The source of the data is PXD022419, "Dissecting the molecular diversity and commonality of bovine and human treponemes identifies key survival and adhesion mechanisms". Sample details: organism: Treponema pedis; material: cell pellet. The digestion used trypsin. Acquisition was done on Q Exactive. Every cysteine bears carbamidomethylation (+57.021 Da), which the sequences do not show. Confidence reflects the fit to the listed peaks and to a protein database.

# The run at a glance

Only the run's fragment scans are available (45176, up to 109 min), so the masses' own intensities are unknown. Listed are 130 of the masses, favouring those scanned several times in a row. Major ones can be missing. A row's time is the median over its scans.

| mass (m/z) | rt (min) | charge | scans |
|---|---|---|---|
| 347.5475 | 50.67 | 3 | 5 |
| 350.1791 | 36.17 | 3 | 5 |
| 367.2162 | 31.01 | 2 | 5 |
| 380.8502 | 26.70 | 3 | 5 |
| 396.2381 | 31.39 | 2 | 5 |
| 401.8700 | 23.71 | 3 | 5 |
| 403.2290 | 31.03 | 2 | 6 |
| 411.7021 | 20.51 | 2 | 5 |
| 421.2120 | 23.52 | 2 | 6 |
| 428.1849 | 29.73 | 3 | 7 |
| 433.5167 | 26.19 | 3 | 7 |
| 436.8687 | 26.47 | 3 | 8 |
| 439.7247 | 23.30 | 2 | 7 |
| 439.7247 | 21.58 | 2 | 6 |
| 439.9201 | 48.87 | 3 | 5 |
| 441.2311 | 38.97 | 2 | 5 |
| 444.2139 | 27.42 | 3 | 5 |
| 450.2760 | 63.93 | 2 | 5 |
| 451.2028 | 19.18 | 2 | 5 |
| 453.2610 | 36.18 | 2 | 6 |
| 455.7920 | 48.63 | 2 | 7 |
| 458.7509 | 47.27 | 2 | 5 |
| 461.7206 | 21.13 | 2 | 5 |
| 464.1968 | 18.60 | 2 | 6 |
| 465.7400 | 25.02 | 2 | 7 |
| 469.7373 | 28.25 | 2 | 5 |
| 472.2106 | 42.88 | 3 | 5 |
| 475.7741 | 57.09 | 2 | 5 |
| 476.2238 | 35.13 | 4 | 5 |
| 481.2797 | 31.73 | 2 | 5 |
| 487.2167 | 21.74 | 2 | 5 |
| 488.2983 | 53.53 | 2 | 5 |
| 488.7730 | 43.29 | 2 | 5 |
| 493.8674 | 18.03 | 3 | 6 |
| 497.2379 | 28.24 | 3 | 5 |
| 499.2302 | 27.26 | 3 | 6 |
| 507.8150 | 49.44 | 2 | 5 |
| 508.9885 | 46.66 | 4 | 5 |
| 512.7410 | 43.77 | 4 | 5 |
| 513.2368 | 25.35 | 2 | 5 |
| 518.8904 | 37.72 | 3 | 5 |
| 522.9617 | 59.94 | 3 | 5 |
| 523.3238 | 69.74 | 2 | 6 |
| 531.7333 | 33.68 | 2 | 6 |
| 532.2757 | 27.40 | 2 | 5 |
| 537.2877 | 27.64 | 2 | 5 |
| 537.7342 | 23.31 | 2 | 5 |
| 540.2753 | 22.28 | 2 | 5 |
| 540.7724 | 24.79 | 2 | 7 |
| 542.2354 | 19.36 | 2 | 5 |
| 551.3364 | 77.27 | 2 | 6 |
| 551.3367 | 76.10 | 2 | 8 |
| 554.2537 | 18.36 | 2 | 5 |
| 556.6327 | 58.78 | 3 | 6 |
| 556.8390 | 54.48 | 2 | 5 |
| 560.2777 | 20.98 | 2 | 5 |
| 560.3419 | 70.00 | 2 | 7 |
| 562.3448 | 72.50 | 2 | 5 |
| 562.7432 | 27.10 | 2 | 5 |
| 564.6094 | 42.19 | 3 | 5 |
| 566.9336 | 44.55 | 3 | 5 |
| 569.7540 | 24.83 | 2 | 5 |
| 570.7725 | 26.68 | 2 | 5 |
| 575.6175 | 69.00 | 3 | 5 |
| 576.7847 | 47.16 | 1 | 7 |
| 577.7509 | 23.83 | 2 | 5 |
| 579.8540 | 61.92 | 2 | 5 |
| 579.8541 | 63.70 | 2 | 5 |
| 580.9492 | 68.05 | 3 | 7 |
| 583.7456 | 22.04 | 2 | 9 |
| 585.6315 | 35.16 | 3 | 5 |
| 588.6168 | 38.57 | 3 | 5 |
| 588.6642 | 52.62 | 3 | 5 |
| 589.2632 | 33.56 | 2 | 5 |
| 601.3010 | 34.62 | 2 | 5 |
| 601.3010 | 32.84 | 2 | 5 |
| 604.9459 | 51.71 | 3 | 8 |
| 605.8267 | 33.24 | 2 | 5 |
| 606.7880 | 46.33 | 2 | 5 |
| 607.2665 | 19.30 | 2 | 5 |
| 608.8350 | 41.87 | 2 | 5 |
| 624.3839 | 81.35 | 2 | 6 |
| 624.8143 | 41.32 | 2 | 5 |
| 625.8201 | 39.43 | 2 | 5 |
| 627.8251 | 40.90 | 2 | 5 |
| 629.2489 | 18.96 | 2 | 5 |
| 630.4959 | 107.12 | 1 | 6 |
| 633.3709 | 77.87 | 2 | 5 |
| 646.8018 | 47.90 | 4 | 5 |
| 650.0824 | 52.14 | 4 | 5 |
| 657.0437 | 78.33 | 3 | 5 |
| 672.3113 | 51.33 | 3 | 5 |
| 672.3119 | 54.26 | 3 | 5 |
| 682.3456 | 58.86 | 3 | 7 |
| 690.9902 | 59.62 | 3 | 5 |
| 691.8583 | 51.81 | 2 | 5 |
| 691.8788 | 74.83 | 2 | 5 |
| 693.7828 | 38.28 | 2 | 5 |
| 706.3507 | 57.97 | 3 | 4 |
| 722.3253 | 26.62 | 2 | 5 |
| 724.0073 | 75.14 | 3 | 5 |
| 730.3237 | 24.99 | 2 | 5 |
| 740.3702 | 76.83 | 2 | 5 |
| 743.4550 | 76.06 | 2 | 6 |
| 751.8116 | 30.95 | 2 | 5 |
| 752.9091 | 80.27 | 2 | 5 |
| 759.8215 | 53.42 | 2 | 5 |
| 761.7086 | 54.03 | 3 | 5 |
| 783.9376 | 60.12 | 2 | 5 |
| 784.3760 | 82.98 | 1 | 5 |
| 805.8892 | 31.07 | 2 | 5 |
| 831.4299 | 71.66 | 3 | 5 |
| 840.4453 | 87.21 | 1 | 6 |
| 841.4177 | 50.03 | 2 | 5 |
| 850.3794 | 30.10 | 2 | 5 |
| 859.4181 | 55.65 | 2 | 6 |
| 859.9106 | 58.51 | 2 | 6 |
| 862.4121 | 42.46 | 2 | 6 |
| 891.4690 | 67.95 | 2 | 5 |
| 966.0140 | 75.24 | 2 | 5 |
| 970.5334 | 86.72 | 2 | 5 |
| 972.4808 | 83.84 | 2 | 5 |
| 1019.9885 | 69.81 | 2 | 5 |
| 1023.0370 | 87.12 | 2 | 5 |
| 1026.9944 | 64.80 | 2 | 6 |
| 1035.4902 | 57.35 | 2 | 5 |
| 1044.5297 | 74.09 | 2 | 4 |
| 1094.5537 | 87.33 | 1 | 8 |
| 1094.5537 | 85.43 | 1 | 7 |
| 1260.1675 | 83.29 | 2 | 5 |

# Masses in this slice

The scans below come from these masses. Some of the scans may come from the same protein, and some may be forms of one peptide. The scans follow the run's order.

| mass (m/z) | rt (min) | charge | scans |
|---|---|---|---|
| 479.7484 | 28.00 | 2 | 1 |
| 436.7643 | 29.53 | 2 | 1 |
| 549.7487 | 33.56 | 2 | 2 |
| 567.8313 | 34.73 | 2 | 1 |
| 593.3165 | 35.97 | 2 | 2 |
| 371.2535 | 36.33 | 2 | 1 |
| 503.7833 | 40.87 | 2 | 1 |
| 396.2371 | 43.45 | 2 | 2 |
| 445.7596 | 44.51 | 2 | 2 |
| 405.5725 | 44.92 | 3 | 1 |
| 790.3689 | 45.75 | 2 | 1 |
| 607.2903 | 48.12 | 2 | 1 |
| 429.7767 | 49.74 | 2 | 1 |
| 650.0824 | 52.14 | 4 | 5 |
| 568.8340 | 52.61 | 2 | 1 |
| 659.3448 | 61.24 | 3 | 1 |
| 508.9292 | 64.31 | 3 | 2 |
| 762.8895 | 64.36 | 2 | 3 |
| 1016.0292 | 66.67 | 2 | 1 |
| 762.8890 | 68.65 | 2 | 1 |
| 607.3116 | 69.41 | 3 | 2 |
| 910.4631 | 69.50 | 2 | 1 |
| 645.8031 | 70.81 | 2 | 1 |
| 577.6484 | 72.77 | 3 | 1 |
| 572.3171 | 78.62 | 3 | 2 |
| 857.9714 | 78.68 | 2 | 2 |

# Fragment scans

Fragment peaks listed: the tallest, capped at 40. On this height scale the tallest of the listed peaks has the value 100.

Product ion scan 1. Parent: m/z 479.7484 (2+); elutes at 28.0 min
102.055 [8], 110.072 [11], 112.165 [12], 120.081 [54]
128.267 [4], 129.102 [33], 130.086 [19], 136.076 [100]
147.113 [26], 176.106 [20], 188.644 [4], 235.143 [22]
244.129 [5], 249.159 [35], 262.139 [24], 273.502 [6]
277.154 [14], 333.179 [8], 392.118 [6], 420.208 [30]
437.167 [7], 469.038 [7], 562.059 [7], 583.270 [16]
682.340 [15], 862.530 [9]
Ions assigned: y1 147.11 | y2 262.14 | y3 333.18 | y4 420.21 | y5 583.27 | y6 682.34 | b2 277.15 | y1-H2O 129.10 | y1-NH3 130.09 | y2-H2O 244.13 | a2 249.16 | int(YSAD) 437.17 | imm Y 136.08
Peptide call: IYVYSADK [0.99]
Protein: UDP-N-acetylmuramoyl-tripeptide--D-alanyl-D-alanine ligase (murF, S6A4N8, Treponema pedis)

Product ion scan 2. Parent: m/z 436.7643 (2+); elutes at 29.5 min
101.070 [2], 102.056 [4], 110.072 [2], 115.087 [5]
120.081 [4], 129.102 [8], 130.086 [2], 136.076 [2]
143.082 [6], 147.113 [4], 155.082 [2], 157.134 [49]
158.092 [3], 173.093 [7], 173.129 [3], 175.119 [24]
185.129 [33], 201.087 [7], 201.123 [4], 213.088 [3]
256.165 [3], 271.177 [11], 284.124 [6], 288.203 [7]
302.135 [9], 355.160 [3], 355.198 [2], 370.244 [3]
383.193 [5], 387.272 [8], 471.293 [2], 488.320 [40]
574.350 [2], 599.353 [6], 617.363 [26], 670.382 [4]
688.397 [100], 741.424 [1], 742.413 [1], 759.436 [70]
Ions assigned: y1 175.12 | y2 288.20 | y3 387.27 | y4 488.32 | y5 617.36 | y6 688.40 | y7 759.44 | b2 185.13 | b3 256.17 | y1-NH3 158.09 | y2-NH3 271.18 | y3-NH3 370.24 | y4-NH3 471.29 | y5-H2O 599.35 | y6-H2O 670.38 | y7-H2O 741.42 | y7-NH3 742.41 | a2 157.13 | int(AA-CO) 115.09 | int(AA) 143.08 | int(AE-CO) 173.09 | int(TV-CO) 173.13 | int(AE) 201.09 | int(TV) 201.12 | int(AET-H2O) 284.12 | int(AET) 302.14 | imm E 102.06
Peptide call: LAAETVIR [0.99]
Protein: Electron transfer flavoprotein-quinoneoxidoreductase ydiS (TPE_1241, S6A3N8, Treponema pedis)

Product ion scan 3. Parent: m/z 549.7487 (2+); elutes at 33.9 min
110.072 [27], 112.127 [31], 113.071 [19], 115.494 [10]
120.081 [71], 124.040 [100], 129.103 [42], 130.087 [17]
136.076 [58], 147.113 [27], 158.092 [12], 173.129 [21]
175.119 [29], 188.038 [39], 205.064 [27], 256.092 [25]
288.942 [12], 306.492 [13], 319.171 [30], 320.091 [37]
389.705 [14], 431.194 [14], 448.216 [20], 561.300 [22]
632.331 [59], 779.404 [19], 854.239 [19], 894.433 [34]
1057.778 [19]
Ions assigned: y1 175.12 | y3 319.17 | y4 448.22 | y5 561.30 | y6 632.33 | y7 779.40 | y8 894.43 | b2 205.06 | b3 320.09 | y1-NH3 158.09 | y4-NH3 431.19 | b3-CH4SO 256.09 | imm F 120.08
Peptide call: GM[Oxidation]DFAIESGR [0.99]
Protein: Electron transfer flavoprotein-quinoneoxidoreductase ydiS (TPE_1241, S6A3N8, Treponema pedis)

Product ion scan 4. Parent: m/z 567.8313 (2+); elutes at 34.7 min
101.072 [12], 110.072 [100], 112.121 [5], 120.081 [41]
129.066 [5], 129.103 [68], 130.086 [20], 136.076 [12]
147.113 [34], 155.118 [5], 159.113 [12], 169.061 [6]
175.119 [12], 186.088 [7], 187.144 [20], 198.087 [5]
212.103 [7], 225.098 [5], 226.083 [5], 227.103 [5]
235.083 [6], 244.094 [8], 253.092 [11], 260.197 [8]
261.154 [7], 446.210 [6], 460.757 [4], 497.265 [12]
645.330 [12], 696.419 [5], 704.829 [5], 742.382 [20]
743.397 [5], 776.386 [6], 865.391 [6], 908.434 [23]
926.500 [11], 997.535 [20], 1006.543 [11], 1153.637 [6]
Ions assigned: y1 147.11 | y2 260.20 | y9 1006.54 | b7 776.39 | y1-H2O 129.10 | y1-NH3 130.09 | imm F 120.08
Peptide call: KALDNSFVIK [0.90]
Protein: Electron transfer flavoprotein-quinoneoxidoreductase ydiS (TPE_1241, S6A3N8, Treponema pedis)

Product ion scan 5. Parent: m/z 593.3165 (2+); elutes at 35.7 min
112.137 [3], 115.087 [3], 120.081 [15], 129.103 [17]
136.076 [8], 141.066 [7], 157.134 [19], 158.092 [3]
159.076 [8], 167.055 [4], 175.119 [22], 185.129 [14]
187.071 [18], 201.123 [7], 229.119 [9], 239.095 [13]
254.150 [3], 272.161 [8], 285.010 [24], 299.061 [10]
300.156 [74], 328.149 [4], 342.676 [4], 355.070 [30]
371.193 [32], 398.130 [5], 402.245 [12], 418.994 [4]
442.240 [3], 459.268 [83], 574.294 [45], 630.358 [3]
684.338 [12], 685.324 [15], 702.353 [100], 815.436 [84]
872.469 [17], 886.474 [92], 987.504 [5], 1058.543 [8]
Ions assigned: y1 175.12 | y4 402.25 | y5 459.27 | y6 574.29 | y7 702.35 | y8 815.44 | y9 886.47 | b2 187.07 | b3 300.16 | b4 371.19 | y1-NH3 158.09 | y5-NH3 442.24 | y7-NH3 685.32 | a2 159.08 | a3 272.16 | int(IA-CO) 157.13 | int(IA) 185.13 | int(DI-CO) 201.12 | int(DI) 229.12
Peptide call: ADIAIQN[Deamidated]GGGLR [0.99]
Protein: 5'-Nucleotidase C-terminal domain-containing protein (HMPREF9195_01411, A0AA87NRB0, Treponema medium)

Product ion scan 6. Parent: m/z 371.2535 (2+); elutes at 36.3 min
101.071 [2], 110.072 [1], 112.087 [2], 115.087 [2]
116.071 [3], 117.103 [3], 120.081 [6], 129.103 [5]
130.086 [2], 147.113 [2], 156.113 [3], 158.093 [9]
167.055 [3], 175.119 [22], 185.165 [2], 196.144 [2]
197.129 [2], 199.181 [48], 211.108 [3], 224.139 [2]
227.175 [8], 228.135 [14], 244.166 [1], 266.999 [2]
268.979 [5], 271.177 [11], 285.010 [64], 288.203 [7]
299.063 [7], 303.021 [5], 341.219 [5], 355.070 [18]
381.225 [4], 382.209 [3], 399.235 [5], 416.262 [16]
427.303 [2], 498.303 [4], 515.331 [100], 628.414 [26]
Ions assigned: y1 175.12 | y4 416.26 | y5 515.33 | y6 628.41 | b2 227.18 | y1-NH3 158.09 | y4-NH3 399.24 | y5-NH3 498.30 | a2 199.18 | int(VALG) 341.22 | imm R-NH3 112.09
Peptide call: ILVALGR [0.65]; ILVAGLR [0.05]; other [0.30]
Protein: Uronate isomerase (uxaC, A0A7W8G762, Treponema ruminis), if the peptide is right

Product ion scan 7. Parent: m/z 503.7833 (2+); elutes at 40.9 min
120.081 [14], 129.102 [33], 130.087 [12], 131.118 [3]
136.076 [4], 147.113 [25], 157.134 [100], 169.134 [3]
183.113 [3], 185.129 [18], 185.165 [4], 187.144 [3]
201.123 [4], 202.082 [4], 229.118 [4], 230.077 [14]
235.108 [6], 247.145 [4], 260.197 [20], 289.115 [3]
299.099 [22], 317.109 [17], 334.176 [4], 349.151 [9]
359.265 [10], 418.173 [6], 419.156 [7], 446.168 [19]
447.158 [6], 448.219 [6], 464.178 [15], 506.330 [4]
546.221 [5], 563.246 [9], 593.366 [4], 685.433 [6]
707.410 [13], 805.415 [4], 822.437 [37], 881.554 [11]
Ions assigned: y1 147.11 | y2 260.20 | y3 359.27 | y4 506.33 | y5 593.37 | y6 707.41 | y7 822.44 | b2 185.13 | y1-H2O 129.10 | y1-NH3 130.09 | y7-NH3 805.42 | a2 157.13 | int(LD-CO) 201.12 | int(NS) 202.08 | int(LD) 229.12 | int(DN) 230.08 | int(SF) 235.11 | int(FV) 247.15 | int(DNS-H2O) 299.10 | int(DNS) 317.11 | int(SFV) 334.18 | int(NSF) 349.15 | int(NSFV) 448.22 | int(DNSF) 464.18 | imm F 120.08
Peptide call: ALDNSFVIK [0.99]
Protein: Electron transfer flavoprotein-quinoneoxidoreductase ydiS (TPE_1241, S6A3N8, Treponema pedis)

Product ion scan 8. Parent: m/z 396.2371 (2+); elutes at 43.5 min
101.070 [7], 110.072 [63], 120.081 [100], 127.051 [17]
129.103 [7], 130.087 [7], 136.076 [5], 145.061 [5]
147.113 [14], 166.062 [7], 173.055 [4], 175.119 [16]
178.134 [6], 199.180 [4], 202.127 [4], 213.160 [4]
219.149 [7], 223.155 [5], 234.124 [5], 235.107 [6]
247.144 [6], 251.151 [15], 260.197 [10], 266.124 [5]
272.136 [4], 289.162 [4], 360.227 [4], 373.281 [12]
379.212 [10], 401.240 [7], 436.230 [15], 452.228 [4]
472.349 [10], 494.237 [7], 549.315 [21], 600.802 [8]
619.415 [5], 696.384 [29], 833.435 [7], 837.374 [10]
Ions assigned: y1 147.11 | y2 260.20 | y3 373.28 | y4 472.35 | y5 619.42 | b2 173.06 | y1-H2O 129.10 | y1-NH3 130.09 | a2 145.06 | int(FVL) 360.23 | imm F 120.08
Peptide call: GDFVLLK [0.99]
Protein: UDP-N-acetylmuramoyl-tripeptide--D-alanyl-D-alanine ligase (murF, S6A4N8, Treponema pedis)

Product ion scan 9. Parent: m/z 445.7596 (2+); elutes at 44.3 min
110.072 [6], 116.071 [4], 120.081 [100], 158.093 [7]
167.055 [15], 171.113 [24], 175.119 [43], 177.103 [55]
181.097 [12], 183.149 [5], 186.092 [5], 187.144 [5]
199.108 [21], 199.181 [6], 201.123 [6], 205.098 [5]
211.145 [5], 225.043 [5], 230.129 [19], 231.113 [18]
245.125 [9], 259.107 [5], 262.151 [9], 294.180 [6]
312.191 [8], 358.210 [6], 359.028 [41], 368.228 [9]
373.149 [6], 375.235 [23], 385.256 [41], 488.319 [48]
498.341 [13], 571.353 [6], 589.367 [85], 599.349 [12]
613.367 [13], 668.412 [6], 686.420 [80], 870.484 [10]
Ions assigned: y1 175.12 | y2 262.15 | y3 375.24 | y4 488.32 | y5 589.37 | y6 686.42 | b2 205.10 | y1-NH3 158.09 | y2-NH3 245.13 | y3-NH3 358.21 | y5-H2O 571.35 | y6-H2O 668.41 | a2 177.10 | int(PT-CO) 171.11 | int(PT-H2O) 181.10 | int(PT) 199.11 | int(LS) 201.12 | int(PTI-H2O) 294.18 | int(PTI) 312.19 | imm F 120.08
Peptide call: GFPTILSR [0.99]
Protein: Electron transfer flavoprotein-quinoneoxidoreductase ydiS (TPE_1241, S6A3N8, Treponema pedis)

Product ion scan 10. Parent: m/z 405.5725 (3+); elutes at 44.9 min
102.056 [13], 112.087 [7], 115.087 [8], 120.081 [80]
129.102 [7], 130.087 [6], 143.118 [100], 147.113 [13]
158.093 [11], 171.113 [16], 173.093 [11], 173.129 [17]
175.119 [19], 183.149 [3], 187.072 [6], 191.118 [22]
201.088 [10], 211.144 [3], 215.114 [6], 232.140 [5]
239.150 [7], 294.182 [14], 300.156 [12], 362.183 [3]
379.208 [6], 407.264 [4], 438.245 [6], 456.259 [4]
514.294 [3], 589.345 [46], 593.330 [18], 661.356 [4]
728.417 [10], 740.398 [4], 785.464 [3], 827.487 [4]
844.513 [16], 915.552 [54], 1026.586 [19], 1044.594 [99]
Ions assigned: y1 175.12 | y2 232.14 | y3 379.21 | y5 589.35 | y7 844.51 | y8 915.55 | y9 1044.59 | b2 171.11 | b3 300.16 | y1-NH3 158.09 | y2-NH3 215.11 | y3-NH3 362.18 | y6-NH3 728.42 | y7-NH3 827.49 | y9-H2O 1026.59 | a2 143.12 | int(EA-CO) 173.09 | int(PL-CO) 183.15 | int(EA) 201.09 | int(PL) 211.14 | int(EAVR) 456.26 | imm E 102.06 | imm R-NH3 112.09 | imm F 120.08
Peptide call: GLEAVRPLFGR [0.99]
Protein: UDP-N-acetylmuramoyl-tripeptide--D-alanyl-D-alanine ligase (murF, S6A4N8, Treponema pedis)

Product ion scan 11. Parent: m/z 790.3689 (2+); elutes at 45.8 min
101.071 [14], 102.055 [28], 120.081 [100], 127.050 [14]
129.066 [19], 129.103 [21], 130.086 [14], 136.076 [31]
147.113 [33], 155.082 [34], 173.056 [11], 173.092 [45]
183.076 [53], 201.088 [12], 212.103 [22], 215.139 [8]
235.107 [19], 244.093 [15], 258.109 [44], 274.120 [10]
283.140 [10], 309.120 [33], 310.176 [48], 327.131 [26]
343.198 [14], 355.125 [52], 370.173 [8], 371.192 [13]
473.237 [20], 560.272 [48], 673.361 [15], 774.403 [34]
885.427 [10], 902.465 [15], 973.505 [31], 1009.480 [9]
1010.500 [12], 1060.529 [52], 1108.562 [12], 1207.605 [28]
Ions assigned: y1 147.11 | y2 310.18 | y3 473.24 | y4 560.27 | y5 673.36 | y6 774.40 | y7 902.47 | y8 973.51 | y9 1060.53 | y10 1207.61 | b2 201.09 | b3 258.11 | y1-H2O 129.10 | y1-NH3 130.09 | y7-NH3 885.43 | b2-H2O 183.08 | b4-H2O 355.13 | a1 102.06 | a2 173.09 | int(AG) 129.07 | int(GD) 173.06 | int(TL) 215.14 | int(FS) 235.11 | int(AGD) 244.09 | int(QTL) 343.20 | imm Q 101.07 | imm F 120.08 | imm Y 136.08
Peptide call: EAGDFSAQTLSYYK [0.99]
Protein: Electron transfer flavoprotein-quinoneoxidoreductase ydiS (TPE_1241, S6A3N8, Treponema pedis)

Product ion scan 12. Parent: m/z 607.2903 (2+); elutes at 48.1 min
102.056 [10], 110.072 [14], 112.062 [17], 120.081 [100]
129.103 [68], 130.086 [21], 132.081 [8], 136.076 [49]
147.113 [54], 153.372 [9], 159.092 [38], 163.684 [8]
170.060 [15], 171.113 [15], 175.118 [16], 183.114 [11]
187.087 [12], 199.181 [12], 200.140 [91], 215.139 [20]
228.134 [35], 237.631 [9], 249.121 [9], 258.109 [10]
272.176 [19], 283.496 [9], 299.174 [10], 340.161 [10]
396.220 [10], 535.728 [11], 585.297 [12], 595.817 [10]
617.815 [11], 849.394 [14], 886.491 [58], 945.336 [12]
Ions assigned: no ion series assigned
Peptide call: no reliable match

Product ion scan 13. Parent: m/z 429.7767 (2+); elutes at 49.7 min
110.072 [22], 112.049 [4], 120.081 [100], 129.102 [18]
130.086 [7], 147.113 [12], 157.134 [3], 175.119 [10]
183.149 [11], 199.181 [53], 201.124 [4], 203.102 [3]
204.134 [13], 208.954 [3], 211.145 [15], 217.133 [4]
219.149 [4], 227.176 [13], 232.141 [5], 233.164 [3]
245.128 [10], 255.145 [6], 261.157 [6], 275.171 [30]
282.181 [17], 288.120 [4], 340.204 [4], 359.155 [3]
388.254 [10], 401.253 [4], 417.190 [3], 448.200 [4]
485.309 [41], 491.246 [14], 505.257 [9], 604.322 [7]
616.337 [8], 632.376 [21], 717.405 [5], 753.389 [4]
Ions assigned: y1 147.11 | y2 204.13 | y3 275.17 | y4 388.25 | y5 485.31 | y6 632.38 | b2 227.18 | y1-H2O 129.10 | y1-NH3 130.09 | a2 199.18 | int(PL-CO) 183.15 | int(PL) 211.15 | int(FP-CO) 217.13 | int(FP) 245.13 | int(PLA) 282.18 | imm F 120.08
Peptide call: ILFPLAGK [0.99]
Protein: UDP-N-acetylmuramoyl-tripeptide--D-alanyl-D-alanine ligase (murF, S6A4N8, Treponema pedis)

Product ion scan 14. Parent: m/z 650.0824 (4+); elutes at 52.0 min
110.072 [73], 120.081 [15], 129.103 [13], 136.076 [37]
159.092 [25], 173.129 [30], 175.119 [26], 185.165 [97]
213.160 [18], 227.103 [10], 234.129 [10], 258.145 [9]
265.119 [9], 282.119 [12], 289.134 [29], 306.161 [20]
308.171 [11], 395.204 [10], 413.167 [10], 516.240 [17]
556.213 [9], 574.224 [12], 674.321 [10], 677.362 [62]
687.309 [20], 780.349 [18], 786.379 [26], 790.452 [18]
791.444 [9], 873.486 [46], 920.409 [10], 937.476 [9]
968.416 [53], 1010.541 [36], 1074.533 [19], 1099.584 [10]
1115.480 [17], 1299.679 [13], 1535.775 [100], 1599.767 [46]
Ions assigned: y1 175.12 | y5 677.36 | y6 790.45 | y7 937.48 | y8 1074.53 | y13 1599.77 | b2 213.16 | b7 786.38 | y7-CH4SO 873.49 | y8-CH4SO 1010.54 | a2 185.17 | int(PE) 227.10 | int(SGH) 282.12 | int(GHL) 308.17 | int(SGHL) 395.20 | int(PEEG) 413.17 | imm H 110.07 | imm Y 136.08
Peptide call: VIEYSGHLVPEEGIHM[Oxidation]IPELYR [0.90]
Protein: Electron transfer flavoprotein-quinoneoxidoreductase ydiS (TPE_1241, S6A3N8, Treponema pedis)

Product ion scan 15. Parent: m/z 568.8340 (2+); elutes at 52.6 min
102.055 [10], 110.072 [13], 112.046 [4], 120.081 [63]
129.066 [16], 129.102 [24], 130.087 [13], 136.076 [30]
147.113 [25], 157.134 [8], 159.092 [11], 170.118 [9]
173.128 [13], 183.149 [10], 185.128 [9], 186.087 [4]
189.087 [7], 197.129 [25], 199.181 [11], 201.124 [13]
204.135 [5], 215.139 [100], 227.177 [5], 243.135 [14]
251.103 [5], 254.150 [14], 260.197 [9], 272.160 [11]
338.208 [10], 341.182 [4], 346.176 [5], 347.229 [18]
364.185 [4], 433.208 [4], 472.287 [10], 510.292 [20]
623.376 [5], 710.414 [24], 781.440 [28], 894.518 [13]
Ions assigned: y1 147.11 | y2 260.20 | y3 347.23 | y4 510.29 | y5 623.38 | y6 710.41 | y7 781.44 | y8 894.52 | b2 243.14 | y1-H2O 129.10 | y1-NH3 130.09 | b3-H2O 338.21 | a1 102.06 | a2 215.14 | int(LA-CO) 157.13 | int(SI-CO) 173.13 | int(LA) 185.13 | int(IL-CO) 199.18 | int(SI) 201.12 | int(IL) 227.18 | int(YS) 251.10 | int(LAS-H2O) 254.15 | int(LAS) 272.16 | int(SIY-H2O) 346.18 | int(SIY) 364.19 | imm Y 136.08
Peptide call: EILASIYSLK [0.99]
Protein: UDP-N-acetylmuramoyl-tripeptide--D-alanyl-D-alanine ligase (murF, S6A4N8, Treponema pedis)

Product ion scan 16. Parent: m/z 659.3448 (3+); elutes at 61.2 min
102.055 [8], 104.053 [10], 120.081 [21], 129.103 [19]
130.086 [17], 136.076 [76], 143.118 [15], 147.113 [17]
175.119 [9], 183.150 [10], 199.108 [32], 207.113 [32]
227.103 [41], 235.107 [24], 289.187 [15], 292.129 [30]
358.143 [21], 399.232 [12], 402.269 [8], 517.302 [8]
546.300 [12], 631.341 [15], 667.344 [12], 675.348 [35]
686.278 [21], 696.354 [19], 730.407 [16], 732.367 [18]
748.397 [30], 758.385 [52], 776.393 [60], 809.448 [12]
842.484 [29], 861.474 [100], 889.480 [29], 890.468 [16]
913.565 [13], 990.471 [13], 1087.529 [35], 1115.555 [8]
Ions assigned: y1 147.11 | y3 289.19 | y4 402.27 | y5 517.30 | y6 631.34 | y7 730.41 | y10 1087.53 | b3 399.23 | b4 546.30 | b5 675.35 | b6 776.39 | b7 889.48 | b9 1115.56 | y1-H2O 129.10 | y1-NH3 130.09 | b6-H2O 758.39 | a6 748.40 | int(PEM) 358.14 | int(PEMVND) 686.28 | imm E 102.06 | imm M 104.05 | imm F 120.08
Peptide call: REIFETLPEMVNDIAAK [0.99]
Protein: Electron transfer flavoprotein-quinoneoxidoreductase ydiS (TPE_1241, S6A3N8, Treponema pedis)

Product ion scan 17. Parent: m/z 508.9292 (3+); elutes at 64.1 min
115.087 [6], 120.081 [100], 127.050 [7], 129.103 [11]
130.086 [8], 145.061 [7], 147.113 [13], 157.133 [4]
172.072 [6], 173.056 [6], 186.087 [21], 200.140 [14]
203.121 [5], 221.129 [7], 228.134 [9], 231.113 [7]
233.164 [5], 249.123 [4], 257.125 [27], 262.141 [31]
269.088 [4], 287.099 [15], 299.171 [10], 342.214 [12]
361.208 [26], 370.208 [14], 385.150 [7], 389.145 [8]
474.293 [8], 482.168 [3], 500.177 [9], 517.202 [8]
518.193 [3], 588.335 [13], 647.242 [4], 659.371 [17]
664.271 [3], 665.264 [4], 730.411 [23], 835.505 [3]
Ions assigned: y1 147.11 | y2 262.14 | y3 361.21 | y4 474.29 | y5 588.34 | y6 659.37 | y7 730.41 | b2 173.06 | b3 287.10 | y1-H2O 129.10 | y1-NH3 130.09 | b3-H2O 269.09 | b5-H2O 517.20 | b5-NH3 518.19 | b6-H2O 664.27 | b6-NH3 665.26 | a2 145.06 | int(GN) 172.07 | int(AN) 186.09 | int(NI-CO) 200.14 | int(FT-CO) 221.13 | int(NI) 228.13 | int(FT-H2O) 231.11 | int(FT) 249.12 | int(AAN) 257.13 | int(ANI) 299.17 | int(LAAN) 370.21 | imm F 120.08
Peptide call: DGNFTFLAANIVDK [0.99]
Protein: 5'-Nucleotidase C-terminal domain-containing protein (HMPREF9195_01411, A0AA87NRB0, Treponema medium)

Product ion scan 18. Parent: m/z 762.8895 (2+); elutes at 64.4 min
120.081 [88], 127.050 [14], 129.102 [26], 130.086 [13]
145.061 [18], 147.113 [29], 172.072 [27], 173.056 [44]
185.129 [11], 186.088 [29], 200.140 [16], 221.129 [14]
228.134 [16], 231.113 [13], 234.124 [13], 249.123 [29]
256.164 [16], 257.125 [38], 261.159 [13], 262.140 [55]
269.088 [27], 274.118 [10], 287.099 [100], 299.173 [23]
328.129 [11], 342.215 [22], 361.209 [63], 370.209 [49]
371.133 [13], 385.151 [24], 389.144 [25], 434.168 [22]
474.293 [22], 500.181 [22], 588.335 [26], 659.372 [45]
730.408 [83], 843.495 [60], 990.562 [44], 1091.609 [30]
Same neutral mass as scan 17, at another charge and at about the same time. Recurring here: that scan's b3, y1, y2, y3, y4, y5, y6 and y7.
Ions assigned: y1 147.11 | y2 262.14 | y3 361.21 | y4 474.29 | y5 588.34 | y6 659.37 | y7 730.41 | y8 843.50 | y9 990.56 | y10 1091.61 | b2 173.06 | b3 287.10 | b4 434.17 | y1-H2O 129.10 | y1-NH3 130.09 | b3-H2O 269.09 | a2 145.06 | int(GN) 172.07 | int(LA) 185.13 | int(AN) 186.09 | int(NI-CO) 200.14 | int(FT-CO) 221.13 | int(NI) 228.13 | int(FT-H2O) 231.11 | int(FT) 249.12 | int(LAA) 256.16 | int(AAN) 257.13 | int(FL) 261.16 | int(ANI) 299.17 | int(LAAN) 370.21 | imm F 120.08
Peptide call: DGNFTFLAANIVDK [0.99]
Protein: 5'-Nucleotidase C-terminal domain-containing protein (HMPREF9195_01411, A0AA87NRB0, Treponema medium)

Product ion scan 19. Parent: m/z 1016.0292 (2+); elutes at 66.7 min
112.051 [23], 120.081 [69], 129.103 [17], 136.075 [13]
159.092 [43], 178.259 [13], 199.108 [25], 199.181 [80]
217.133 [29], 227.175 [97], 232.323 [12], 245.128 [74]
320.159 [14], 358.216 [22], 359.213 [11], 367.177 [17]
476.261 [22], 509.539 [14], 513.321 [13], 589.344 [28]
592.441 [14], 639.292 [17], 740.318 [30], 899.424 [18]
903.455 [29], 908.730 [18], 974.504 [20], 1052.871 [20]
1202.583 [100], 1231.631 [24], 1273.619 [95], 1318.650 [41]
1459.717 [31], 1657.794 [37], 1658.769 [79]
Ions assigned: no ion series assigned
Peptide call: no confident match

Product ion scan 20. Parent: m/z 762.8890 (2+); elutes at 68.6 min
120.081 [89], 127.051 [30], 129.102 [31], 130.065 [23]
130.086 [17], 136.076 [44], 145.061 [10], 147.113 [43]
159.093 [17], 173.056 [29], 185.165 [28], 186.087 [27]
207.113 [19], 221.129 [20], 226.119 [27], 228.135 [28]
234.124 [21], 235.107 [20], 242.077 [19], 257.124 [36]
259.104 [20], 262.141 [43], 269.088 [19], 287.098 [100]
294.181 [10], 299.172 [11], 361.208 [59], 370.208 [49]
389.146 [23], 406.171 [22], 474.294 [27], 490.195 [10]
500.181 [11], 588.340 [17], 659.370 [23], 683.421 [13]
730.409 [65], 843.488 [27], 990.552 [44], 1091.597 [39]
Same precursor as scan 18, but 4 min later. The peaks in common include that scan's y3, y4, y5, y6, y7, y8, y9 and y10.
Ions assigned: y1 147.11 | y2 262.14 | y3 361.21 | y4 474.29 | y5 588.34 | y6 659.37 | y7 730.41 | y8 843.49 | y9 990.55 | y10 1091.60 | b2 173.06 | b3 287.10 | y1-H2O 129.10 | y1-NH3 130.09 | b3-H2O 269.09 | a2 145.06 | a3 259.10 | int(AN) 186.09 | int(NI) 228.14 | int(AAN) 257.12 | int(ANI) 299.17 | int(LAAN) 370.21 | imm F 120.08
Peptide call: DGNFTFLAANIVDK [0.99]
Protein: 5'-Nucleotidase C-terminal domain-containing protein (HMPREF9195_01411, A0AA87NRB0, Treponema medium)

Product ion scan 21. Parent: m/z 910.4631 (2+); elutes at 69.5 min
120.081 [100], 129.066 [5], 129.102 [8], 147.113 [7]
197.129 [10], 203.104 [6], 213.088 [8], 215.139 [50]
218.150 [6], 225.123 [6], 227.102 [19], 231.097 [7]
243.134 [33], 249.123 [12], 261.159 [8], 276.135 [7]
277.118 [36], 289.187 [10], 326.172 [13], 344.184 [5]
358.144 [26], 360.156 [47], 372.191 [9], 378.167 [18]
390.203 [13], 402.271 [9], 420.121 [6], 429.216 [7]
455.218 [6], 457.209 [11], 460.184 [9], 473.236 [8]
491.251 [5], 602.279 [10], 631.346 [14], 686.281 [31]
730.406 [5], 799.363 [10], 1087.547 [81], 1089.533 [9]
Compared with scan 16, the neutral mass is about 156.10 Da lighter. Recurring here: scan 16's y1, y3, y4, y6, y7 and y10. Shifted by that mass: that scan's b3 to 243.13 (b2 here), b4 to 390.20 (b3 here).
Ions assigned: y1 147.11 | y2 218.15 | y3 289.19 | y4 402.27 | y6 631.35 | y7 730.41 | y10 1087.55 | b2 243.13 | b3 390.20 | y1-H2O 129.10 | b2-H2O 225.12 | b3-H2O 372.19 | b5-H2O 602.28 | a2 215.14 | int(ET-CO) 203.10 | int(ET-H2O) 213.09 | int(PE) 227.10 | int(ET) 231.10 | int(FE-CO) 249.12 | int(IF) 261.16 | int(FE) 277.12 | int(ETL-H2O) 326.17 | int(ETL) 344.18 | int(PEM) 358.14 | int(FET-H2O) 360.16 | int(FET) 378.17 | int(PEMV) 457.21 | int(MVND) 460.18 | int(IFET) 491.25 | int(PEMVND) 686.28 | imm F 120.08
Peptide call: EIFETLPEMVNDIAAK [0.98]
Protein: Electron transfer flavoprotein-quinoneoxidoreductase ydiS (TPE_1241, S6A3N8, Treponema pedis)

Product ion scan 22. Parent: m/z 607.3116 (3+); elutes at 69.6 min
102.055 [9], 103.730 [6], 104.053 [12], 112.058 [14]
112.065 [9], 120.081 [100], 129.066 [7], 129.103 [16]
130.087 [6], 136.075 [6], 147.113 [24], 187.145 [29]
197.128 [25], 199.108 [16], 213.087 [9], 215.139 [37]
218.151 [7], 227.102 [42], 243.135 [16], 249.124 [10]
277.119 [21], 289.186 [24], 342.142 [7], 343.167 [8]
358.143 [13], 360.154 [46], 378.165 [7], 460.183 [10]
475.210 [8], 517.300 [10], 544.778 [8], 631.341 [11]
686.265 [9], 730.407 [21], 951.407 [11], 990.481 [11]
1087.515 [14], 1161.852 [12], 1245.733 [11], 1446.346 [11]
Same neutral mass as scan 21, at another charge and at about the same time. The peaks in common include that scan's b2, y1, y2, y3, y6 and y7.
Ions assigned: y1 147.11 | y2 218.15 | y3 289.19 | y5 517.30 | y6 631.34 | y7 730.41 | y9 990.48 | b2 243.14 | y1-H2O 129.10 | y1-NH3 130.09 | a1 102.06 | a2 215.14 | int(PE-CO) 199.11 | int(PE) 227.10 | int(FE-CO) 249.12 | int(FE) 277.12 | int(PEM) 358.14 | int(FET-H2O) 360.15 | int(FET) 378.17 | int(MVND) 460.18 | imm M 104.05 | imm F 120.08
Peptide call: EIFETLPEMVNDIAAK [0.99]
Protein: Electron transfer flavoprotein-quinoneoxidoreductase ydiS (TPE_1241, S6A3N8, Treponema pedis)

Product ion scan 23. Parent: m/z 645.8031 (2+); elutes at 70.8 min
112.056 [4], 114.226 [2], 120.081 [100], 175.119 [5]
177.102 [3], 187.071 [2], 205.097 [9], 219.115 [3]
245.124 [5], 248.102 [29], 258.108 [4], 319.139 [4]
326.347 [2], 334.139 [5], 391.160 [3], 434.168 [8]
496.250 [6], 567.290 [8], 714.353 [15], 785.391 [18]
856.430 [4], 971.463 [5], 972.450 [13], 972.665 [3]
Ions assigned: no ion series assigned
Peptide call: no reliable match

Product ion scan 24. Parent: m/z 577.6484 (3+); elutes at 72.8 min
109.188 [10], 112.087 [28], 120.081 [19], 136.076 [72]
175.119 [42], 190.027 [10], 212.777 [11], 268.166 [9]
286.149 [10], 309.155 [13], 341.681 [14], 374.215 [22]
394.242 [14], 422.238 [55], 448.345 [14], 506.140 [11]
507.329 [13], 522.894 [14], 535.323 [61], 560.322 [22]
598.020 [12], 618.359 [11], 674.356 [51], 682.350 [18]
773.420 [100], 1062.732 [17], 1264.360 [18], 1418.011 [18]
Ions assigned: y1 175.12 | y3 374.22 | y5 560.32 | y6 674.36 | y7 773.42 | b4 309.16 | b5 422.24 | b6 535.32 | b7 682.35 | y2-NH3 286.15 | b7-CH4SO 618.36 | a5 394.24 | a6 507.33 | int(PGL) 268.17 | imm R-NH3 112.09 | imm Y 136.08
Peptide call: PGPGLIM[Oxidation]YIVNSVAQR [0.99]
Protein: Electron transfer flavoprotein-quinoneoxidoreductase ydiS (TPE_1241, S6A3N8, Treponema pedis)

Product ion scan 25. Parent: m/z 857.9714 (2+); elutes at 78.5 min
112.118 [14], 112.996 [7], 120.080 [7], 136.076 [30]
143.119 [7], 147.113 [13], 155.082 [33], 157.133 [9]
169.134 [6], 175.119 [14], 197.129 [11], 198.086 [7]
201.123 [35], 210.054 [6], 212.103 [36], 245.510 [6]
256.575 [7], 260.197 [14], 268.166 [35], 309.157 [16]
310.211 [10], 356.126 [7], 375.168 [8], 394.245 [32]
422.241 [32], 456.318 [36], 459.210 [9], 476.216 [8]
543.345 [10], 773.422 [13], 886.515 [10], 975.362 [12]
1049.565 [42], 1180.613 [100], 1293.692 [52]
Relative to scan 24, this peptide measures about 16.00 Da lighter. Shared peaks include that scan's b4, b5, y1 and y7.
Ions assigned: y1 175.12 | y7 773.42 | y8 886.52 | y9 1049.57 | y10 1180.61 | y11 1293.69 | b2 155.08 | b4 309.16 | b5 422.24 | a5 394.25 | int(GPG) 212.10 | int(PGL) 268.17 | imm Y 136.08
Peptide call: PGPGLIMYIVNSVAQR [0.99]
Protein: Electron transfer flavoprotein-quinoneoxidoreductase ydiS (TPE_1241, S6A3N8, Treponema pedis)

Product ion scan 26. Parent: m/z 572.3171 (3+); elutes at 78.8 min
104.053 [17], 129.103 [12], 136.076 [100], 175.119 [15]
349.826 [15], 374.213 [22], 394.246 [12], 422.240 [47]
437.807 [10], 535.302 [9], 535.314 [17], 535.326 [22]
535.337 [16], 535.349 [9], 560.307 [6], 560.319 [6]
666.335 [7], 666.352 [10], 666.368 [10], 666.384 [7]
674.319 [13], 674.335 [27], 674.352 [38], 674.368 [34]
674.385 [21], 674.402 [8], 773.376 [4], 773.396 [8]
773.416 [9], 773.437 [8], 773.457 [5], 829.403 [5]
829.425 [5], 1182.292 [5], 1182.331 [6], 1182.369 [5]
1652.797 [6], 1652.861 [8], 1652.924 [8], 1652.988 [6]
Same neutral mass as scan 25, at another charge and at about the same time. The peaks in common include that scan's b5, y1 and y7.
Ions assigned: y1 175.12 | y3 374.21 | y5 560.32 | y6 674.35 | y7 773.42 | b5 422.24 | b6 535.33 | b7 666.37 | b8 829.43 | a5 394.25 | imm M 104.05 | imm Y 136.08
Peptide call: PGPGLIMYIVNSVAQR [0.99]
Protein: Electron transfer flavoprotein-quinoneoxidoreductase ydiS (TPE_1241, S6A3N8, Treponema pedis)

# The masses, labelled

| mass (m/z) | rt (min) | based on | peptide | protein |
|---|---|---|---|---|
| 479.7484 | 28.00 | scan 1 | IYVYSADK | murF |
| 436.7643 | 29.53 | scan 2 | LAAETVIR | Electron transfer flavoprotein-quinoneoxidoreductase ydiS (S6A3N8) |
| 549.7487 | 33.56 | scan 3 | GM[Oxidation]DFAIESGR | Electron transfer flavoprotein-quinoneoxidoreductase ydiS (S6A3N8) |
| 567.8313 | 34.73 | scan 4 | KALDNSFVIK | Electron transfer flavoprotein-quinoneoxidoreductase ydiS (S6A3N8) |
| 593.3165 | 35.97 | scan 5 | ADIAIQN[Deamidated]GGGLR | 5'-Nucleotidase C-terminal domain-containing protein (A0AA87NRB0) |
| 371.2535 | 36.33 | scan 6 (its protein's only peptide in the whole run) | ILVALGR (uncertain) | uxaC, if the peptide is right (rests on one peptide) |
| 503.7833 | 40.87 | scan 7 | ALDNSFVIK | Electron transfer flavoprotein-quinoneoxidoreductase ydiS (S6A3N8) |
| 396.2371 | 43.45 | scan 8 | GDFVLLK | murF |
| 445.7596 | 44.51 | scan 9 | GFPTILSR | Electron transfer flavoprotein-quinoneoxidoreductase ydiS (S6A3N8) |
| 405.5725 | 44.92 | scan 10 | GLEAVRPLFGR | murF |
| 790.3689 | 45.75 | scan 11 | EAGDFSAQTLSYYK | Electron transfer flavoprotein-quinoneoxidoreductase ydiS (S6A3N8) |
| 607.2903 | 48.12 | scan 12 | unknown | - |
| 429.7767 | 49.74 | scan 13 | ILFPLAGK | murF |
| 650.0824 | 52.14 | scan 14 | VIEYSGHLVPEEGIHM[Oxidation]IPELYR | Electron transfer flavoprotein-quinoneoxidoreductase ydiS (S6A3N8) |
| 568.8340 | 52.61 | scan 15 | EILASIYSLK | murF |
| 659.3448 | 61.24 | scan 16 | REIFETLPEMVNDIAAK | Electron transfer flavoprotein-quinoneoxidoreductase ydiS (S6A3N8) |
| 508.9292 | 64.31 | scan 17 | DGNFTFLAANIVDK | 5'-Nucleotidase C-terminal domain-containing protein (A0AA87NRB0) |
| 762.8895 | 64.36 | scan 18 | DGNFTFLAANIVDK | 5'-Nucleotidase C-terminal domain-containing protein (A0AA87NRB0) |
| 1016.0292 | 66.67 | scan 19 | unknown | - |
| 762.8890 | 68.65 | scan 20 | DGNFTFLAANIVDK | 5'-Nucleotidase C-terminal domain-containing protein (A0AA87NRB0) |
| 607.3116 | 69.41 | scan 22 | EIFETLPEMVNDIAAK | Electron transfer flavoprotein-quinoneoxidoreductase ydiS (S6A3N8) |
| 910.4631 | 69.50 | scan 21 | EIFETLPEMVNDIAAK | Electron transfer flavoprotein-quinoneoxidoreductase ydiS (S6A3N8) |
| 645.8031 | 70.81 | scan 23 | unknown | - |
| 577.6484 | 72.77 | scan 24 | PGPGLIM[Oxidation]YIVNSVAQR | Electron transfer flavoprotein-quinoneoxidoreductase ydiS (S6A3N8) |
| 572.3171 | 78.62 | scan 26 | PGPGLIMYIVNSVAQR | Electron transfer flavoprotein-quinoneoxidoreductase ydiS (S6A3N8) |
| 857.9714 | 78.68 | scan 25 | PGPGLIMYIVNSVAQR | Electron transfer flavoprotein-quinoneoxidoreductase ydiS (S6A3N8) |

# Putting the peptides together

- Scans 1, 8, 10, 13 and 15: 5 peptides of UDP-N-acetylmuramoyl-tripeptide--D-alanyl-D-alanine ligase (murF, S6A4N8, Treponema pedis). These scans cover residues 146-155, 264-271, 295-302, 328-338 and 452-458 of its 479 residues.
- Scans 2, 3, 4, 7, 9, 11, 14, 16, 21, 22, 24, 25 and 26: 10 peptides of Electron transfer flavoprotein-quinoneoxidoreductase ydiS (TPE_1241, S6A3N8, Treponema pedis). These scans cover residues 274-295, 317-334, 337-360, 367-391 and 399-414 of its 431 residues.
- Scans 5, 17, 18 and 20: 2 peptides of 5'-Nucleotidase C-terminal domain-containing protein (HMPREF9195_01411, A0AA87NRB0, Treponema medium). These scans cover residues 148-161 and 382-393 of its 535 residues.